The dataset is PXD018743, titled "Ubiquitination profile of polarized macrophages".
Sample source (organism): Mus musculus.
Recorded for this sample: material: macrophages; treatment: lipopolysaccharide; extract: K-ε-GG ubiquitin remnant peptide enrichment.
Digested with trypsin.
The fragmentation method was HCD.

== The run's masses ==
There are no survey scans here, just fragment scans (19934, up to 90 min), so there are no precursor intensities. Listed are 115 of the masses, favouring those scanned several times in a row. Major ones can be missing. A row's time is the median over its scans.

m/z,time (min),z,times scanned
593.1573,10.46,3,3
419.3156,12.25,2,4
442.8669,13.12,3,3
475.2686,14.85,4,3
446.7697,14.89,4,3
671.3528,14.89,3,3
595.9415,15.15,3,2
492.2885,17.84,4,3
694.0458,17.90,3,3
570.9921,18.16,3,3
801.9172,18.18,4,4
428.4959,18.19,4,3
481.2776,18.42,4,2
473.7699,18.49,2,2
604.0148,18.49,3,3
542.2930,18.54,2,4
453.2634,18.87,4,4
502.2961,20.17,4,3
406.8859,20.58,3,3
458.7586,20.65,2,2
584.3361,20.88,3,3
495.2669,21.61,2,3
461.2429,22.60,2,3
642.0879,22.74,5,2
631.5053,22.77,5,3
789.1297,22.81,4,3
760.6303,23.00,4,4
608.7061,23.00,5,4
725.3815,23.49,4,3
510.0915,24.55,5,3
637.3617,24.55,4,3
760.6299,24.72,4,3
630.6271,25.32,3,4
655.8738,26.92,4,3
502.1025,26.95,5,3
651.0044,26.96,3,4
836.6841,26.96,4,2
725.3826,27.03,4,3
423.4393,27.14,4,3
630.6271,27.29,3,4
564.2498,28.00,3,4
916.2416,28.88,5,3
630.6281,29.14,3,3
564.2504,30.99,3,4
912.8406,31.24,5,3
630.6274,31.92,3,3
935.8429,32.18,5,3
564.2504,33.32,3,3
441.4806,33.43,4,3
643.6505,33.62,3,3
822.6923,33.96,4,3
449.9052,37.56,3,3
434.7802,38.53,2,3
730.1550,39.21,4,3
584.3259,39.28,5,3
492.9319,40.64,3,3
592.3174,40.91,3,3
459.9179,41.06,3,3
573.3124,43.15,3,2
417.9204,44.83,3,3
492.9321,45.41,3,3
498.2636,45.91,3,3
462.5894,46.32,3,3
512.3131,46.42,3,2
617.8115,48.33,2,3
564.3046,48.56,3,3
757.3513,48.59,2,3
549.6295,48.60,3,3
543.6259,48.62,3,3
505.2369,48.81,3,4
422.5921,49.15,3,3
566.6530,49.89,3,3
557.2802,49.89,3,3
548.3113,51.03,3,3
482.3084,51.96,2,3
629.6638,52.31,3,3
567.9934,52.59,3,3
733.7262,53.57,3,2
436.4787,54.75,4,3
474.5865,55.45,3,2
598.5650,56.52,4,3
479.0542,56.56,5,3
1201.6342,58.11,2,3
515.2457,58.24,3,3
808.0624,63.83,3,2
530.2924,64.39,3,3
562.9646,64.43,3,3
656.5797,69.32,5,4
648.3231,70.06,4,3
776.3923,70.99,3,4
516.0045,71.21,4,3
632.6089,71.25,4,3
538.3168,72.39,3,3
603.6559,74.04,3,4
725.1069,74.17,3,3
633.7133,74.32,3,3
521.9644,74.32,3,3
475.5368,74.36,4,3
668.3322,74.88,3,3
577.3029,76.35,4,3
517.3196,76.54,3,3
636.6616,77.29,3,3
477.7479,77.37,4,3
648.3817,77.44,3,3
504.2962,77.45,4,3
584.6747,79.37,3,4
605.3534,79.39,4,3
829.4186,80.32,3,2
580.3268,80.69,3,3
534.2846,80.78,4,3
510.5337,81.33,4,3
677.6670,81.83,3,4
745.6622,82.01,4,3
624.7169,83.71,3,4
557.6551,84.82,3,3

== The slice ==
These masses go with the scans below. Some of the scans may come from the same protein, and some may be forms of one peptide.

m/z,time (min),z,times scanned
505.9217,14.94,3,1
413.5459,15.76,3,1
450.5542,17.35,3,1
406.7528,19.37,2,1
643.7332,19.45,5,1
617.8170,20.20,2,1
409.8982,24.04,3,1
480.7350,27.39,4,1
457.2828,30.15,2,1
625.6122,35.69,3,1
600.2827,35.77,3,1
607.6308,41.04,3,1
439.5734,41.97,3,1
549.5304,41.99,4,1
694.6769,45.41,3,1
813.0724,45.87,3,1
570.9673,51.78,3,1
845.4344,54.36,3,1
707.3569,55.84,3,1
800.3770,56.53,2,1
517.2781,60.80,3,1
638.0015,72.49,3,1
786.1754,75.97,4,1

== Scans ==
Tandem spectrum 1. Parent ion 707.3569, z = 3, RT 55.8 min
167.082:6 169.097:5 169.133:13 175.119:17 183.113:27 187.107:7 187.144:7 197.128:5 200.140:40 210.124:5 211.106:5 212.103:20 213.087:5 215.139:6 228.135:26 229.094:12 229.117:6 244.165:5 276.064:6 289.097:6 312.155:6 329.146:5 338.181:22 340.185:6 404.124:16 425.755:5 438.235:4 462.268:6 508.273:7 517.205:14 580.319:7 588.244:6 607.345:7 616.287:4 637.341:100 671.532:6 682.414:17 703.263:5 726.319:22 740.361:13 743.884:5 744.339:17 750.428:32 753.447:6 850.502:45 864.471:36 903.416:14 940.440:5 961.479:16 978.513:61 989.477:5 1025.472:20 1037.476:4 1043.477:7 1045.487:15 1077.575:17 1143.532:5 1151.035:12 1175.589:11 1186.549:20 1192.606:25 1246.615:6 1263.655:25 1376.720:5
Peak labels: y1 = 175.119 | y2 = 338.181 | y3 = 580.319 | y4 = 637.341 | y5 = 750.428 | y6 = 864.471 | y7 = 978.513 | y8 = 1077.575 | y9 = 1192.606 | y10 = 1263.655 | y11 = 1376.720 | b2 = 228.135 | b5 = 616.287 | b6 = 744.339 | b9 = 1043.477 | y7-NH3 = 961.479 | y9-NH3 = 1175.589 | y10-NH3 = 1246.615 | y12-H2O^2 = 743.884 | b2-H2O = 210.124 | b2-NH3 = 211.106 | b4-H2O = 438.235 | b6-H2O = 726.319 | b9-H2O = 1025.472 | a2 = 200.140 | internal-NN = 229.094 | internal-ID = 229.117 | internal-DC[+57.0215] = 276.064 | internal-C[+57.0215]Q = 289.097 | internal-DVN = 329.146 | internal-DC[+57.0215]Q = 404.124 | internal-IDC[+57.0215]Q = 517.205
Top hit: QVIDC[+57.0215]QLADVNNLGK[+114.0429]YR, probability 0.99
From: Cytosol aminopeptidase (Lap3, Q9CPY7)

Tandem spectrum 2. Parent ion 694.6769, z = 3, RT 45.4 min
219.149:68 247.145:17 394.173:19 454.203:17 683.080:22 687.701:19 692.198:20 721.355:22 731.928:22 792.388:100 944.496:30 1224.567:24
Peak labels: y3 = 394.173 | y6 = 721.355 | y7 = 792.388 | b2 = 247.145 | a2 = 219.149
Top hit: VFEK[+114.0429]TSSPNSVAVDIC[+57.0215]SK, probability 0.60
From: HEAT repeat-containing protein 3 (Heatr3, Q8BQM4), if the peptide is right

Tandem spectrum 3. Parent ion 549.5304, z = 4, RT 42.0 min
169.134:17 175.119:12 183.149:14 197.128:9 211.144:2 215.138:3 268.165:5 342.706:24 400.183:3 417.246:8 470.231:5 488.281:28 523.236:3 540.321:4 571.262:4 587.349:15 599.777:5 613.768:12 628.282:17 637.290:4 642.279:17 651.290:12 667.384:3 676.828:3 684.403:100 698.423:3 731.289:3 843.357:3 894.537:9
Peak labels: y1 = 175.119 | y3 = 417.246 | y4 = 488.281 | y5 = 587.349 | y6 = 684.403 | y6^2 = 342.706 | y8 = 894.537 | b10^2 = 651.290 | y6-NH3 = 667.384 | b10-H2O^2 = 642.279 | internal-PV-CO = 169.134 | internal-PL-CO = 183.149 | internal-PV = 197.128 | internal-PL = 211.144 | internal-PVA = 268.165
Top hit: ESK[+114.0429]YGAHNYHPLPVALER, probability 0.90
From: Ornithine aminotransferase, mitochondrial (Oat, P29758)

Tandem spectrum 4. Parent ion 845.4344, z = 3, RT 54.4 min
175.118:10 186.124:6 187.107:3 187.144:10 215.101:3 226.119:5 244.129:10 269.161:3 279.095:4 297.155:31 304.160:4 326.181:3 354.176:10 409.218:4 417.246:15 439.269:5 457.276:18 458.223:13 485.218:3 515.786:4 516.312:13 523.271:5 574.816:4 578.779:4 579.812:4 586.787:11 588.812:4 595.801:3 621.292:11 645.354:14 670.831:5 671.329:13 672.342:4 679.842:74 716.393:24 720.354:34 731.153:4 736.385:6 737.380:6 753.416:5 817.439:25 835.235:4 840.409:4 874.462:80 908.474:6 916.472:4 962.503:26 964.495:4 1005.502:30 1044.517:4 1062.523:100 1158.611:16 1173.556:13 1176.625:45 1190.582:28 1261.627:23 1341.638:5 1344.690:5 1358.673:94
Peak labels: y1 = 175.118 | y2 = 304.160 | y3 = 417.246 | y4 = 516.312 | y5 = 645.354 | y6 = 716.393 | y7 = 817.439 | y7^2 = 409.218 | y8 = 874.462 | y9 = 1005.502 | y10 = 1062.523 | y11 = 1190.582 | y11^2 = 595.801 | y12 = 1261.627 | y13 = 1358.673 | y13^2 = 679.842 | y14^2 = 736.385 | b2 = 215.101 | b4 = 458.223 | b5 = 621.292 | b6 = 720.354 | b7 = 962.503 | b9 = 1176.625 | b9^2 = 588.812 | b11 = 1344.690 | y10-H2O = 1044.517 | y11-NH3 = 1173.556 | y11-H2O^2 = 586.787 | y13-NH3 = 1341.638 | y13-H2O^2 = 670.831 | y13-NH3^2 = 671.329 | b8-H2O^2 = 523.271 | b9-H2O = 1158.611 | b9-H2O^2 = 579.812 | a2 = 187.107 | internal-DK = 244.129 | internal-DY = 279.095 | internal-PAQ = 297.155 | internal-PAQG = 354.176 | internal-K[+114.0429]TL-H2O = 439.269 | internal-K[+114.0429]TL = 457.276 | internal-PAQGM = 485.218
Top hit: VDKDYVK[+114.0429]TLPAQGMGTAEVLER, probability 0.99
From: Sphingosine-1-phosphate lyase 1 (Sgpl1, Q8R0X7)

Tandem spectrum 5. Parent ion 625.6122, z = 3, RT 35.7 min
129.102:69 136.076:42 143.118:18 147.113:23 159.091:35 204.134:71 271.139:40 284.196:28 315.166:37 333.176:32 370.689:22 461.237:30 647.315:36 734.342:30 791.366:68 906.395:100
Peak labels: y1 = 147.113 | y2 = 204.134 | y3 = 333.176 | y4 = 461.237 | y5 = 647.315 | y6 = 734.342 | y7 = 791.366 | y8 = 906.395 | y1-H2O = 129.102 | y3-H2O = 315.166 | Y immonium = 136.076 | W immonium = 159.091
Top hit: LK[+114.0429]EYSSM[+15.9949]DGSWQEGK, probability 0.99
From: Sphingosine-1-phosphate lyase 1 (Sgpl1, Q8R0X7)

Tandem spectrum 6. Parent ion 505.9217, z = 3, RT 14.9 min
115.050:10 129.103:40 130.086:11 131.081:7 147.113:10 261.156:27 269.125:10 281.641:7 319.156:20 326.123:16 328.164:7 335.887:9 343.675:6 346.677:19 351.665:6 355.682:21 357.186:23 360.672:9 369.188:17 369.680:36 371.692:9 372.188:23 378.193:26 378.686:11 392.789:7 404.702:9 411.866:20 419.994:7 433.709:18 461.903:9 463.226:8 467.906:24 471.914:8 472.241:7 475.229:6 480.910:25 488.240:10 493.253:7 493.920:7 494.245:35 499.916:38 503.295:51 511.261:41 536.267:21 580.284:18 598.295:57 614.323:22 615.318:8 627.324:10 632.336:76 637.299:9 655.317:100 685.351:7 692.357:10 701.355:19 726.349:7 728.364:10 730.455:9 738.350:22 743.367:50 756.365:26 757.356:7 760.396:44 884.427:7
Peak labels: y1 = 147.113 | y2 = 261.156 | y2^2 = 131.081 | y3 = 503.295 | y4 = 632.336 | y5 = 760.396 | y10^2 = 580.284 | b3 = 357.186 | b5 = 511.261 | b6 = 598.295 | b7 = 655.317 | b7^2 = 328.164 | b8 = 756.365 | b8^2 = 378.686 | b9 = 884.427 | y1-H2O = 129.103 | y1-NH3 = 130.086 | y4-H2O = 614.323 | y5-NH3 = 743.367 | y5-H2O^2 = 371.692 | y5-NH3^2 = 372.188 | y12-NH3^2 = 685.351 | b2-NH3 = 269.125 | b5-H2O = 493.253 | b7-H2O = 637.299 | b7-H2O^2 = 319.156 | b8-H2O = 738.350 | b8-H2O^2 = 369.680 | b9-H2O^2 = 433.709 | a7 = 627.324 | a8 = 728.364 | precursor-H2O^3 = 499.916
Top hit: ERAPGSGTQEK[+114.0429]NK, probability 0.99
From: RAF proto-oncogene serine/threonine-protein kinase (Raf1, Q99N57)

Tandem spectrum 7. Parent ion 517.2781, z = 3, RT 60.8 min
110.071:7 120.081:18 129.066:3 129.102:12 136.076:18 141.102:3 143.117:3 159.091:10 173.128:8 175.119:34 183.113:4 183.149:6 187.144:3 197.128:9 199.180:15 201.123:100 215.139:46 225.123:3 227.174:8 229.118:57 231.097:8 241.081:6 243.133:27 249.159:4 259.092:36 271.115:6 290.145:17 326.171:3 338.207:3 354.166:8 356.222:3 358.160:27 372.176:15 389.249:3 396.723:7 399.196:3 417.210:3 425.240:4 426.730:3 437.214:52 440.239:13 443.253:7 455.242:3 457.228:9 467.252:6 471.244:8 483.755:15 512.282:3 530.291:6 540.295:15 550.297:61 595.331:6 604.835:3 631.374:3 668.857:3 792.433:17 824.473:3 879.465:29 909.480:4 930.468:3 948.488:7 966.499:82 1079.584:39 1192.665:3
Peak labels: y1 = 175.119 | y2 = 290.145 | y3 = 437.214 | y4 = 550.297 | y5 = 792.433 | y5^2 = 396.723 | y6 = 879.465 | y6^2 = 440.239 | y7 = 966.499 | y7^2 = 483.755 | y8 = 1079.584 | y8^2 = 540.295 | y9 = 1192.665 | b2 = 229.118 | b3 = 358.160 | b4 = 471.244 | y7-H2O = 948.488 | a2 = 201.123 | a4 = 443.253 | internal-IL-CO = 199.180 | internal-EI-CO = 215.139 | internal-EI-H2O = 225.123 | internal-IL = 227.174 | internal-EE-CO = 231.097 | internal-EE-H2O = 241.081 | internal-EI = 243.133 | internal-EE = 259.092 | internal-EEI-H2O = 354.166 | internal-EEI = 372.176 | internal-SSK[+114.0429]-H2O = 399.196 | internal-SSK[+114.0429] = 417.210 | internal-LSSK[+114.0429] = 530.291 | F immonium = 120.081
Top hit: VEEILSSK[+114.0429]LFDR, probability 0.99
From: Fatty acyl-CoA reductase 1 (Far1, Q922J9)

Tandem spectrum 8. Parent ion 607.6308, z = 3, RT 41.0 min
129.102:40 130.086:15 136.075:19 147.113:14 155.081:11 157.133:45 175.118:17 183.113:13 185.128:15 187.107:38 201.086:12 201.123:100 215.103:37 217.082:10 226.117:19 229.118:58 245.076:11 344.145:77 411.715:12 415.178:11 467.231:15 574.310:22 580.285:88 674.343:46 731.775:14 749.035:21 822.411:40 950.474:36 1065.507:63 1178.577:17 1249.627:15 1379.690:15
Peak labels: y1 = 175.118 | y5 = 580.285 | y6 = 822.411 | y6^2 = 411.715 | y7 = 950.474 | y8 = 1065.507 | y9 = 1178.577 | y10 = 1249.627 | b2 = 229.118 | b3 = 344.145 | y7-NH3^2 = 467.231 | a2 = 201.123 | internal-AL-CO = 157.133 | internal-AL = 185.128 | internal-DV-CO = 187.107 | internal-EA = 201.086 | internal-DV = 215.103 | internal-ED-CO = 217.082 | internal-ED = 245.076 | internal-DVEA = 415.178 | Y immonium = 136.075
Top hit: VEDVEALDQK[+114.0429]GYNAR, probability 0.99
From: Glycogen phosphorylase, brain form (Pygb, Q8CI94)

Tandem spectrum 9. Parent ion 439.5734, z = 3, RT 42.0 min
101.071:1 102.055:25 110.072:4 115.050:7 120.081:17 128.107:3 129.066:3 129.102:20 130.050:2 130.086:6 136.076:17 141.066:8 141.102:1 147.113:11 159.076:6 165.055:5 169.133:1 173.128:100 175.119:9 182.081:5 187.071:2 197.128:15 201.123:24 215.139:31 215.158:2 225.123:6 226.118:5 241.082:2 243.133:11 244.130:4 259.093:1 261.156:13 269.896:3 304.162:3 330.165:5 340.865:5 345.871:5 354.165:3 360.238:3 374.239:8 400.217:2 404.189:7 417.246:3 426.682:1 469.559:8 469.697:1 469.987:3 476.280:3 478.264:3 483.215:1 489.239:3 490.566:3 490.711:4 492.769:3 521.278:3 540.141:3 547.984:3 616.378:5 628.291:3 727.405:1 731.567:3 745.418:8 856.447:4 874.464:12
Peak labels: y1 = 147.113 | y2 = 261.156 | y3 = 374.239 | y4 = 616.378 | y5 = 745.418 | y6 = 874.464 | b2 = 201.123 | b3 = 330.165 | y1-H2O = 129.102 | y1-NH3 = 130.086 | y2-NH3 = 244.130 | y5-H2O = 727.405 | y6-H2O = 856.447 | a2 = 173.128 | internal-LE-CO = 215.139 | internal-LE-H2O = 225.123 | internal-EE-H2O = 241.082 | internal-LE = 243.133 | internal-EE = 259.093 | E immonium = 102.055
Top hit: SLEIEEK[+114.0429]INK, probability 0.99
From: Serine/threonine-protein phosphatase 2A 55 kDa regulatory subunit B alpha isoform (Ppp2r2a, Q6P1F6) (or a close relative)

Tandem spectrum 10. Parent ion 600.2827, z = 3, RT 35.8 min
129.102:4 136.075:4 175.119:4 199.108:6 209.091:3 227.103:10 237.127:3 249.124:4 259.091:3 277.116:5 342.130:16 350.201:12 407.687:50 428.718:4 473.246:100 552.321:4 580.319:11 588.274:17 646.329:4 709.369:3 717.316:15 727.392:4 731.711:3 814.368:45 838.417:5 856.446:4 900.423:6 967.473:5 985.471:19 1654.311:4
Peak labels: y1 = 175.119 | y4 = 473.246 | y4^2 = 237.127 | y5 = 588.274 | y6 = 717.316 | y7 = 814.368 | y7^2 = 407.687 | b4 = 580.319 | b5 = 727.392 | b6^2 = 428.718 | b7 = 985.471 | b6-H2O = 838.417 | a4 = 552.321 | internal-EP-CO = 199.108 | internal-EP-H2O = 209.091 | internal-EP = 227.103 | internal-FE-CO = 249.124 | internal-EE = 259.091 | internal-FE = 277.116 | internal-PED = 342.130
Top hit: HSK[+114.0429]LFEEPEDPSNR, probability 0.99
From: Serine/threonine-protein phosphatase 2A 55 kDa regulatory subunit B alpha isoform (Ppp2r2a, Q6P1F6) (or a close relative)

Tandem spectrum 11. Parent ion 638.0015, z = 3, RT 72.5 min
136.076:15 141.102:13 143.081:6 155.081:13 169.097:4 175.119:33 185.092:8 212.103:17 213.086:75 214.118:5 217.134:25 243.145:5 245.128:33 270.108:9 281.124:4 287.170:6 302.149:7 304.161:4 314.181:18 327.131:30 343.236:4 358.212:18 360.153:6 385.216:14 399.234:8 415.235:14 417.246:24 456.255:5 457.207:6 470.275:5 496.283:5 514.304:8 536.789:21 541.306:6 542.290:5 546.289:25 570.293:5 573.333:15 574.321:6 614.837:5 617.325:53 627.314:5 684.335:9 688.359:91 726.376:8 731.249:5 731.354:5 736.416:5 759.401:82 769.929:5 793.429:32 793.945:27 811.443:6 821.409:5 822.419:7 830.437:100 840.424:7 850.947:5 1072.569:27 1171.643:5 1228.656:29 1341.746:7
Peak labels: y1 = 175.119 | y2 = 304.161 | y3 = 417.246 | y4 = 546.289 | y5 = 617.325 | y6 = 688.359 | y7 = 759.401 | y8 = 830.437 | y9 = 1072.569 | y9^2 = 536.789 | y10 = 1171.643 | y11 = 1228.656 | y11^2 = 614.837 | y12 = 1341.746 | y14^2 = 793.429 | y15^2 = 850.947 | b3 = 212.103 | b4 = 327.131 | b7 = 684.335 | b9 = 840.424 | y3-H2O = 399.234 | b9-H2O = 822.419 | internal-AA = 143.081 | internal-GP = 155.081 | internal-PD-CO = 185.092 | internal-PD = 213.086 | internal-AAA = 214.118 | internal-PF-CO = 217.134 | internal-PF = 245.128 | internal-GPD = 270.108 | internal-K[+114.0429]A = 314.181 | internal-PFL = 358.212 | internal-DPF = 360.153 | internal-K[+114.0429]AA = 385.216 | internal-PFLG = 415.235 | internal-K[+114.0429]AAA = 456.255 | internal-PDPF = 457.207 | internal-GVK[+114.0429]A = 470.275 | internal-PFLGV = 514.304 | internal-PDPFL = 570.293 | internal-PDPFLG = 627.314
Top hit: GGPDPFLGVK[+114.0429]AAAAELER, probability 0.99
From: Hexosyltransferase (mKIAA1402, Q80TE1)

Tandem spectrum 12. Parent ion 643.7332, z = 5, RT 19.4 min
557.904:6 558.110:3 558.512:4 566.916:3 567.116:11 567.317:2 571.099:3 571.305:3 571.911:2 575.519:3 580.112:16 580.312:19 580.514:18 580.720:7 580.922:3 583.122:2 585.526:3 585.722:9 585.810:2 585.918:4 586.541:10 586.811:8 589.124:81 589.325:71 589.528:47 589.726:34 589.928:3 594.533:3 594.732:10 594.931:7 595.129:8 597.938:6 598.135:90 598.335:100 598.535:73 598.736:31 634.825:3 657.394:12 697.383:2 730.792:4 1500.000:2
Peak labels: no assignments
Top hit: no peptide assigned

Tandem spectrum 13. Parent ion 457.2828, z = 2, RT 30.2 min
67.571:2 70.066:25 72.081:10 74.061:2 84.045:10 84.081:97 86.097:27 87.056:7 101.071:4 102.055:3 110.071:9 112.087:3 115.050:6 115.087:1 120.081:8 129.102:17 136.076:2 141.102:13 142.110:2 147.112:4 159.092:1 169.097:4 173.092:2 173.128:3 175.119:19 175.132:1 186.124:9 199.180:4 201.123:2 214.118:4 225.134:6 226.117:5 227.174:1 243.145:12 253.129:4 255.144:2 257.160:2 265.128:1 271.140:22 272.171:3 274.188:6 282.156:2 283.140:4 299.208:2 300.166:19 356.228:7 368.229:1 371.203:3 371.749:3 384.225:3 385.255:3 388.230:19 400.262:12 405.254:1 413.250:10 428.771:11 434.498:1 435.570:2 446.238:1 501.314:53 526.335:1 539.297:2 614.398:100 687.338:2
Peak labels: y1 = 175.119 | y2 = 274.188 | y3 = 388.230 | y4 = 501.314 | y5 = 614.398 | y6^2 = 428.771 | b2 = 300.166 | b3 = 413.250 | b4 = 526.335 | y2-NH3 = 257.160 | y3-NH3 = 371.203 | b2-H2O = 282.156 | b2-NH3 = 283.140 | a2 = 272.171 | a3 = 385.255 | internal-NV-CO = 186.124 | internal-IL-CO = 199.180 | internal-NV = 214.118 | internal-IL = 227.174 | internal-K[+114.0429]I = 356.228 | V immonium = 72.081 | L/I immonium = 86.097 | N immonium = 87.056 | R-NH3 immonium = 112.087
Top hit: GK[+114.0429]ILNVR, probability 0.99
From: DNA topoisomerase 2-alpha (Top2a, Q01320) (or a close relative)

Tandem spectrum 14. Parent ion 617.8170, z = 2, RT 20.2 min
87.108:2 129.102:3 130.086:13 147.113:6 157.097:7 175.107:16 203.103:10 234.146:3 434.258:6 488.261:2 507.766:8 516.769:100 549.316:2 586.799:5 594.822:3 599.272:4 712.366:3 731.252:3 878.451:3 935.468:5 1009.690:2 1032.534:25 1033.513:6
Peak labels: y1 = 147.113 | y2 = 234.146 | y4 = 434.258 | y7 = 878.451 | y8 = 935.468 | y9 = 1032.534 | y9^2 = 516.769 | b2 = 203.103 | y1-H2O = 129.102 | y1-NH3 = 130.086 | y9-H2O^2 = 507.766 | a2 = 175.107 | internal-PGSK[+114.0429]DL = 712.366
Top hit: TTPGSK[+114.0429]DLSSK, probability 0.99
From: G/T mismatch-specific thymine DNA glycosylase (Tdg, P56581)

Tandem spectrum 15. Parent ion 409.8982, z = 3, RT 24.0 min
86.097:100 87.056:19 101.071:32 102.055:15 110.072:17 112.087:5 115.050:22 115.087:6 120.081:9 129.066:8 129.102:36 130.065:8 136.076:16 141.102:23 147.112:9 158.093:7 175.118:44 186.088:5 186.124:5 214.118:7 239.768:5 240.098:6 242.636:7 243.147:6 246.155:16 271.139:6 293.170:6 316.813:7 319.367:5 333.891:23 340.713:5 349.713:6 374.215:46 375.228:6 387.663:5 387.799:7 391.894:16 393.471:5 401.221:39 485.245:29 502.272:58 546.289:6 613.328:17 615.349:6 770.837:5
Peak labels: y1 = 175.118 | y2 = 246.155 | y3 = 374.215 | y4 = 502.272 | y5 = 615.349 | b4 = 613.328 | y1-NH3 = 158.093 | y4-NH3 = 485.245 | L/I immonium = 86.097 | Q immonium = 101.071 | E immonium = 102.055 | R-NH3 immonium = 112.087
Top hit: LK[+114.0429]QELQQAR, probability 0.90
From: Lysine-specific demethylase 5A (Kdm5a, Q3UXZ9)

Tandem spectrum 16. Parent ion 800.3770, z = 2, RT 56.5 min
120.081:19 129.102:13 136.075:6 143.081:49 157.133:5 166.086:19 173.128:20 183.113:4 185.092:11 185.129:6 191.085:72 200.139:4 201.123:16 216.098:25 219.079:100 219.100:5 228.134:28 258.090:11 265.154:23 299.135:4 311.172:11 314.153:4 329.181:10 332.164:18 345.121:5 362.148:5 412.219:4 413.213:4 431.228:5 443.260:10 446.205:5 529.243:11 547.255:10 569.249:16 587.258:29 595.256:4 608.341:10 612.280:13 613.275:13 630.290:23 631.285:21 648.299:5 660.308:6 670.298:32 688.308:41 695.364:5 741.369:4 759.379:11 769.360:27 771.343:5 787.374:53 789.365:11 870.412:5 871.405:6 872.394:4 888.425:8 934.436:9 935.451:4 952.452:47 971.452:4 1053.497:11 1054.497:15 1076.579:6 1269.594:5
Peak labels: no assignments
Top hit: no peptide assigned

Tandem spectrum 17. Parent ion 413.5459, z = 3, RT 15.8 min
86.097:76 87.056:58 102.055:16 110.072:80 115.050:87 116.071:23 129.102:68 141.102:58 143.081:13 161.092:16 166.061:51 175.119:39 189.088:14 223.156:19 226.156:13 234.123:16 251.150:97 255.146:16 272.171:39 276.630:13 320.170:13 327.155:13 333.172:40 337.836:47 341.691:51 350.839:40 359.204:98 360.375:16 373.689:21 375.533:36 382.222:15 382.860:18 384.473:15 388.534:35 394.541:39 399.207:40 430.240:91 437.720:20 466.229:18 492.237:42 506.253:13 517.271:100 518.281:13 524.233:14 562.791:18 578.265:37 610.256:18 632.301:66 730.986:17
Peak labels: y1 = 175.119 | y2 = 272.171 | y3 = 359.204 | y4 = 430.240 | y5 = 517.271 | y6 = 632.301 | y7^2 = 437.720 | y8^2 = 466.229 | b2 = 251.150 | y2-NH3 = 255.146 | a2 = 223.156 | internal-GG-CO = 87.056 | internal-GG = 115.050 | L/I immonium = 86.097 | H immonium = 110.072
Top hit: LHGGK[+114.0429]DSASPR, probability 0.99
From: DNA topoisomerase 2-alpha (Top2a, Q01320)

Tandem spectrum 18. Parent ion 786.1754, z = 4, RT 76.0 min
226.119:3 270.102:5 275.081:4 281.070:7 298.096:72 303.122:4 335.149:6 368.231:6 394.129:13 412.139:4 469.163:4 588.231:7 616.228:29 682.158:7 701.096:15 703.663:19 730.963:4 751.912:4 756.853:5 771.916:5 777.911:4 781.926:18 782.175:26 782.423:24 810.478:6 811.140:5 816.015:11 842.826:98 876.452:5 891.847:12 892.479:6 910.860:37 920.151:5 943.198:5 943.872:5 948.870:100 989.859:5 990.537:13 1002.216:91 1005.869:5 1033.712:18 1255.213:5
Peak labels: y9 = 1033.712 | y14^2 = 816.015 | y18^3 = 701.096 | y22^3 = 810.478 | y23^3 = 842.826 | y24^3 = 891.847 | y25^3 = 910.860 | y26^3 = 948.870 | y27^3 = 1002.216 | y27^4 = 751.912 | b2 = 298.096 | b3 = 412.139 | b4 = 469.163 | b5 = 616.228 | b19^3 = 703.663 | b27^3 = 989.859 | y3-NH3 = 368.231 | y23-NH3^2 = 1255.213 | b3-H2O = 394.129 | a2 = 270.102 | a5 = 588.231 | precursor-NH3^4 = 781.926 | internal-PAG = 226.119 | internal-C[+57.0215]N = 275.081 | precursor-NH3^4 isotope = 782.175 | precursor-NH3^4 2nd isotope = 782.423
Top hit: HC[+57.0215]NGFPAGAEVTNRPSAWRPLVLLIPLR, probability 0.90
From: Cysteine protease ATG4B (Atg4b, Q8BGE6)

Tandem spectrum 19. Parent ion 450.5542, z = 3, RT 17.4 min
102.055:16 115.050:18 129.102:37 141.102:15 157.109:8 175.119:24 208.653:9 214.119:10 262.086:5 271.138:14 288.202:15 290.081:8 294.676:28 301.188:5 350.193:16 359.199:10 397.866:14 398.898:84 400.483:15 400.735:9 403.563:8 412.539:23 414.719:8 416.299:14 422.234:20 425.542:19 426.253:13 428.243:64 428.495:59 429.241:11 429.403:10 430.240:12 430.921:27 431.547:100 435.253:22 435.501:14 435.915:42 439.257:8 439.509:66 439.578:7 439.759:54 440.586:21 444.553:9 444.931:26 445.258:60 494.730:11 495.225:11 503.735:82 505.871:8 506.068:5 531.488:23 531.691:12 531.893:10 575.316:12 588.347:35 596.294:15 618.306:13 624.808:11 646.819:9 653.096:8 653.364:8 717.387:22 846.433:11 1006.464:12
Peak labels: y1 = 175.119 | y2 = 288.202 | y3 = 416.299 | y3^2 = 208.653 | y5 = 588.347 | y5^2 = 294.676 | y6 = 717.387 | y6^2 = 359.199 | y7 = 846.433 | y8 = 1006.464 | y8^2 = 503.735 | y9^2 = 624.808 | y1-H2O = 157.109 | y6-H2O^2 = 350.193 | y7-H2O^2 = 414.719 | y8-H2O^2 = 494.730 | y8-NH3^2 = 495.225 | precursor-H2O^3 = 444.553 | E immonium = 102.055
Top hit: TK[+114.0429]C[+57.0215]EEGDKIR, probability 0.99
From: Interferon-inducible protein AIM2 (Aim2, Q91VJ1)

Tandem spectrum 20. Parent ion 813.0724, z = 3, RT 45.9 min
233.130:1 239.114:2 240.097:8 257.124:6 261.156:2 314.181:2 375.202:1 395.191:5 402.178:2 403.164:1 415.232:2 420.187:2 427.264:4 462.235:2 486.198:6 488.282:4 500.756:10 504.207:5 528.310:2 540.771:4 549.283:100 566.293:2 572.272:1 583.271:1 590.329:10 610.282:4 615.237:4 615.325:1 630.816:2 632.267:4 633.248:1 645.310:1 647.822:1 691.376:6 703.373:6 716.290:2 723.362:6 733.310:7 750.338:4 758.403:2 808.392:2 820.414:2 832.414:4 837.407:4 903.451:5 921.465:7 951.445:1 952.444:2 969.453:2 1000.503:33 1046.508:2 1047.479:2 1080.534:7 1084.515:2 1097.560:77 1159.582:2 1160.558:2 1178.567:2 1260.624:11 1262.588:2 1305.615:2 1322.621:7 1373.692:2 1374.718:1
Peak labels: y2 = 261.156 | y3 = 375.202 | y4 = 488.282 | y6 = 703.373 | y7 = 832.414 | y8 = 903.451 | y9 = 1000.503 | y9^2 = 500.756 | y10 = 1097.560 | y10^2 = 549.283 | y11 = 1260.624 | y11^2 = 630.816 | y12 = 1373.692 | b2 = 257.124 | b3 = 420.187 | y10-NH3 = 1080.534 | y10-NH3^2 = 540.771 | b2-H2O = 239.114 | b2-NH3 = 240.097 | b3-H2O = 402.178 | b3-NH3 = 403.164 | b4-NH3 = 504.207 | b5-H2O = 632.267 | b5-NH3 = 633.248 | b6-H2O = 733.310 | b8-NH3 = 1047.479 | b9-H2O = 1159.582 | b9-NH3 = 1160.558 | internal-K[+114.0429]A = 314.181 | internal-PPAE = 395.191 | internal-TK[+114.0429]A = 415.232 | internal-K[+114.0429]AL = 427.264 | internal-TK[+114.0429]AL = 528.310 | internal-K[+114.0429]ALY = 590.329 | internal-PPAESQ = 610.282
Top hit: QQYTETK[+114.0429]ALYPPAESQLNNK, probability 0.99
From: Signal transducing adapter molecule 2 (Stam2, O88811)

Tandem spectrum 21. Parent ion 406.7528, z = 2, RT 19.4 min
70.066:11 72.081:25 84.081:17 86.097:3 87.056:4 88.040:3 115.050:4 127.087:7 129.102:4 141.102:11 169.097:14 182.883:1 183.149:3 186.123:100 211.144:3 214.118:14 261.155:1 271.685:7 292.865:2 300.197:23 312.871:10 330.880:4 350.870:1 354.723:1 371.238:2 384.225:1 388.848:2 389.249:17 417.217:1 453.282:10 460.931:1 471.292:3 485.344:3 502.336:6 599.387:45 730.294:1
Peak labels: y4 = 485.344 | y5^2 = 271.685 | y6 = 599.387 | y6^2 = 300.197 | b2 = 214.118 | y1-H2O = 129.102 | a1 = 87.056 | a2 = 186.123 | internal-GG = 115.050 | internal-PL-CO = 183.149 | internal-PL = 211.144 | P immonium = 70.066 | V immonium = 72.081 | K-NH3 immonium = 84.081 | L/I immonium = 86.097
Top hit: NVGGPLKK, probability 0.35
From: LisH domain-containing protein ARMC9 (Armc9, Q9D2I5), if the peptide is right

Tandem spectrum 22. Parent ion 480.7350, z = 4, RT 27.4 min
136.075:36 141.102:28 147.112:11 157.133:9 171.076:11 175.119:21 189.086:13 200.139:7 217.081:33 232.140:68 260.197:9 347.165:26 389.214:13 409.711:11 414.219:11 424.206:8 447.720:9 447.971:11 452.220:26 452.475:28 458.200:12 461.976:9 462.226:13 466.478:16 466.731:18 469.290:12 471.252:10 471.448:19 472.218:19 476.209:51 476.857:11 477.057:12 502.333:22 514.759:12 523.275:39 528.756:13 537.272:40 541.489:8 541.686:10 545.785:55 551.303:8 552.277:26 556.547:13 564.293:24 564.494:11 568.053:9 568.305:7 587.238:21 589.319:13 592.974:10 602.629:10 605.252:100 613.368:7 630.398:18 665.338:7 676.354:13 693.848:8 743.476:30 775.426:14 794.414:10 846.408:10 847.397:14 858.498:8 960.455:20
Peak labels: y1 = 175.119 | y2 = 232.140 | y3 = 347.165 | y4 = 476.209 | y5 = 605.252 | y6 = 847.397 | b7 = 846.408 | b8 = 960.455 | b9^2 = 537.272 | y4-H2O = 458.200 | y5-H2O = 587.238 | b6-H2O = 665.338 | b8-NH3^2 = 472.218 | b9-NH3^2 = 528.756 | Y immonium = 136.075
Top hit: DKRPEGYNLK[+114.0429]EEDGR, probability 0.99
From: Serine/threonine-protein phosphatase 2A 55 kDa regulatory subunit B alpha isoform (Ppp2r2a, Q6P1F6)

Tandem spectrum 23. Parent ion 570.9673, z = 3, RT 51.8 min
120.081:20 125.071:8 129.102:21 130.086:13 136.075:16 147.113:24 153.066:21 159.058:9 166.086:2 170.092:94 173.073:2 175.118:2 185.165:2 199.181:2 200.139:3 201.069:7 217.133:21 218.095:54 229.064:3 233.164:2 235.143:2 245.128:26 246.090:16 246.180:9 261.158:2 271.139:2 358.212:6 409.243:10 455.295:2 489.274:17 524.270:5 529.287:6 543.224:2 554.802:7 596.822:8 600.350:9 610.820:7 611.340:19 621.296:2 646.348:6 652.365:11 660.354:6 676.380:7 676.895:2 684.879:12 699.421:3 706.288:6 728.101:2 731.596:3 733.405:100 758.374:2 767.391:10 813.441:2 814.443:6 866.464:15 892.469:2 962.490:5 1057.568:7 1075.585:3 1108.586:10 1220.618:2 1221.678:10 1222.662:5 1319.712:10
Peak labels: y1 = 147.113 | y2 = 246.180 | y3 = 409.243 | y4 = 524.270 | y5 = 652.365 | y6 = 767.391 | y7 = 866.464 | y8 = 1108.586 | y8^2 = 554.802 | y9 = 1221.678 | y9^2 = 611.340 | y10^2 = 684.879 | y11^2 = 733.405 | y11^3 = 489.274 | b2 = 246.090 | y1-H2O = 129.102 | y1-NH3 = 130.086 | b2-NH3 = 229.064 | a2 = 218.095 | internal-PF-CO = 217.133 | internal-FL-CO = 233.164 | internal-PF = 245.128 | internal-FL = 261.158 | internal-PFL = 358.212 | internal-LK[+114.0429]V = 455.295 | internal-PFLK[+114.0429] = 600.350 | internal-PFLK[+114.0429]V = 699.421 | internal-PFLK[+114.0429]VD = 814.443 | F immonium = 120.081 | Y immonium = 136.075
Top hit: NMPFLK[+114.0429]VDKDYVK, probability 0.99
From: Sphingosine-1-phosphate lyase 1 (Sgpl1, Q8R0X7)

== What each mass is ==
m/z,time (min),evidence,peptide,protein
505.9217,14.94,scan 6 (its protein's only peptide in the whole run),ERAPGSGTQEK[+114.0429]NK,Raf1 (rests on one peptide)
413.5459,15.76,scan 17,LHGGK[+114.0429]DSASPR,Top2a
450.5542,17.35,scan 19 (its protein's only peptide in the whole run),TK[+114.0429]C[+57.0215]EEGDKIR,Aim2 (rests on one peptide)
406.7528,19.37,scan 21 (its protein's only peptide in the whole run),NVGGPLKK (only a guess),"Armc9, if the peptide is right (rests on one peptide)"
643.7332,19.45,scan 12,unlabelled,-
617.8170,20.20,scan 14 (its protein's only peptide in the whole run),TTPGSK[+114.0429]DLSSK,Tdg (rests on one peptide)
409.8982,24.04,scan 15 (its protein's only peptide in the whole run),LK[+114.0429]QELQQAR,Kdm5a (rests on one peptide)
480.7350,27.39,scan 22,DKRPEGYNLK[+114.0429]EEDGR,Ppp2r2a
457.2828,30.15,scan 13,GK[+114.0429]ILNVR,Top2a (or a close relative)
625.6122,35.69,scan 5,LK[+114.0429]EYSSM[+15.9949]DGSWQEGK,Sgpl1
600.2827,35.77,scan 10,HSK[+114.0429]LFEEPEDPSNR,Ppp2r2a (or a close relative)
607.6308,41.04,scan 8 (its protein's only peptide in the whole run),VEDVEALDQK[+114.0429]GYNAR,Pygb (rests on one peptide)
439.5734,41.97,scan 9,SLEIEEK[+114.0429]INK,Ppp2r2a (or a close relative)
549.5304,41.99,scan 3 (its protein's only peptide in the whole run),ESK[+114.0429]YGAHNYHPLPVALER,Oat (rests on one peptide)
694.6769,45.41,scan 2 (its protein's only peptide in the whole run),VFEK[+114.0429]TSSPNSVAVDIC[+57.0215]SK (uncertain),"Heatr3, if the peptide is right (rests on one peptide)"
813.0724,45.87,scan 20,QQYTETK[+114.0429]ALYPPAESQLNNK,Stam2
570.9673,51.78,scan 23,NMPFLK[+114.0429]VDKDYVK,Sgpl1
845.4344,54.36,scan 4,VDKDYVK[+114.0429]TLPAQGMGTAEVLER,Sgpl1
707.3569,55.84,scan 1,QVIDC[+57.0215]QLADVNNLGK[+114.0429]YR,Lap3
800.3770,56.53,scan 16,unlabelled,-
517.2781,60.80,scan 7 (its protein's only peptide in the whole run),VEEILSSK[+114.0429]LFDR,Far1 (rests on one peptide)
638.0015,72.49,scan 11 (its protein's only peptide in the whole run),GGPDPFLGVK[+114.0429]AAAAELER,Hexosyltransferase (Q80TE1) (rests on one peptide)
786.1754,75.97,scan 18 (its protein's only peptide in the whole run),HC[+57.0215]NGFPAGAEVTNRPSAWRPLVLLIPLR,Atg4b (rests on one peptide)

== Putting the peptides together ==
- Scans 4, 5 and 23: 3 peptides of Sphingosine-1-phosphate lyase 1 (Sgpl1, Q8R0X7). These scans cover residues 102-144 of its 568 residues.
- Scans 9, 10 and 22: 3 peptides of Serine/threonine-protein phosphatase 2A 55 kDa regulatory subunit B alpha isoform (Ppp2r2a, Q6P1F6). These scans cover residues 89-98, 128-142 and 265-278 of its 447 residues. 2 of the peptides could also come from a close relative.
- Scans 13 and 17: 2 peptides of DNA topoisomerase 2-alpha (Top2a, Q01320). These scans cover residues 487-493 and 793-803 of its 1528 residues. 1 of the peptides could also come from a close relative.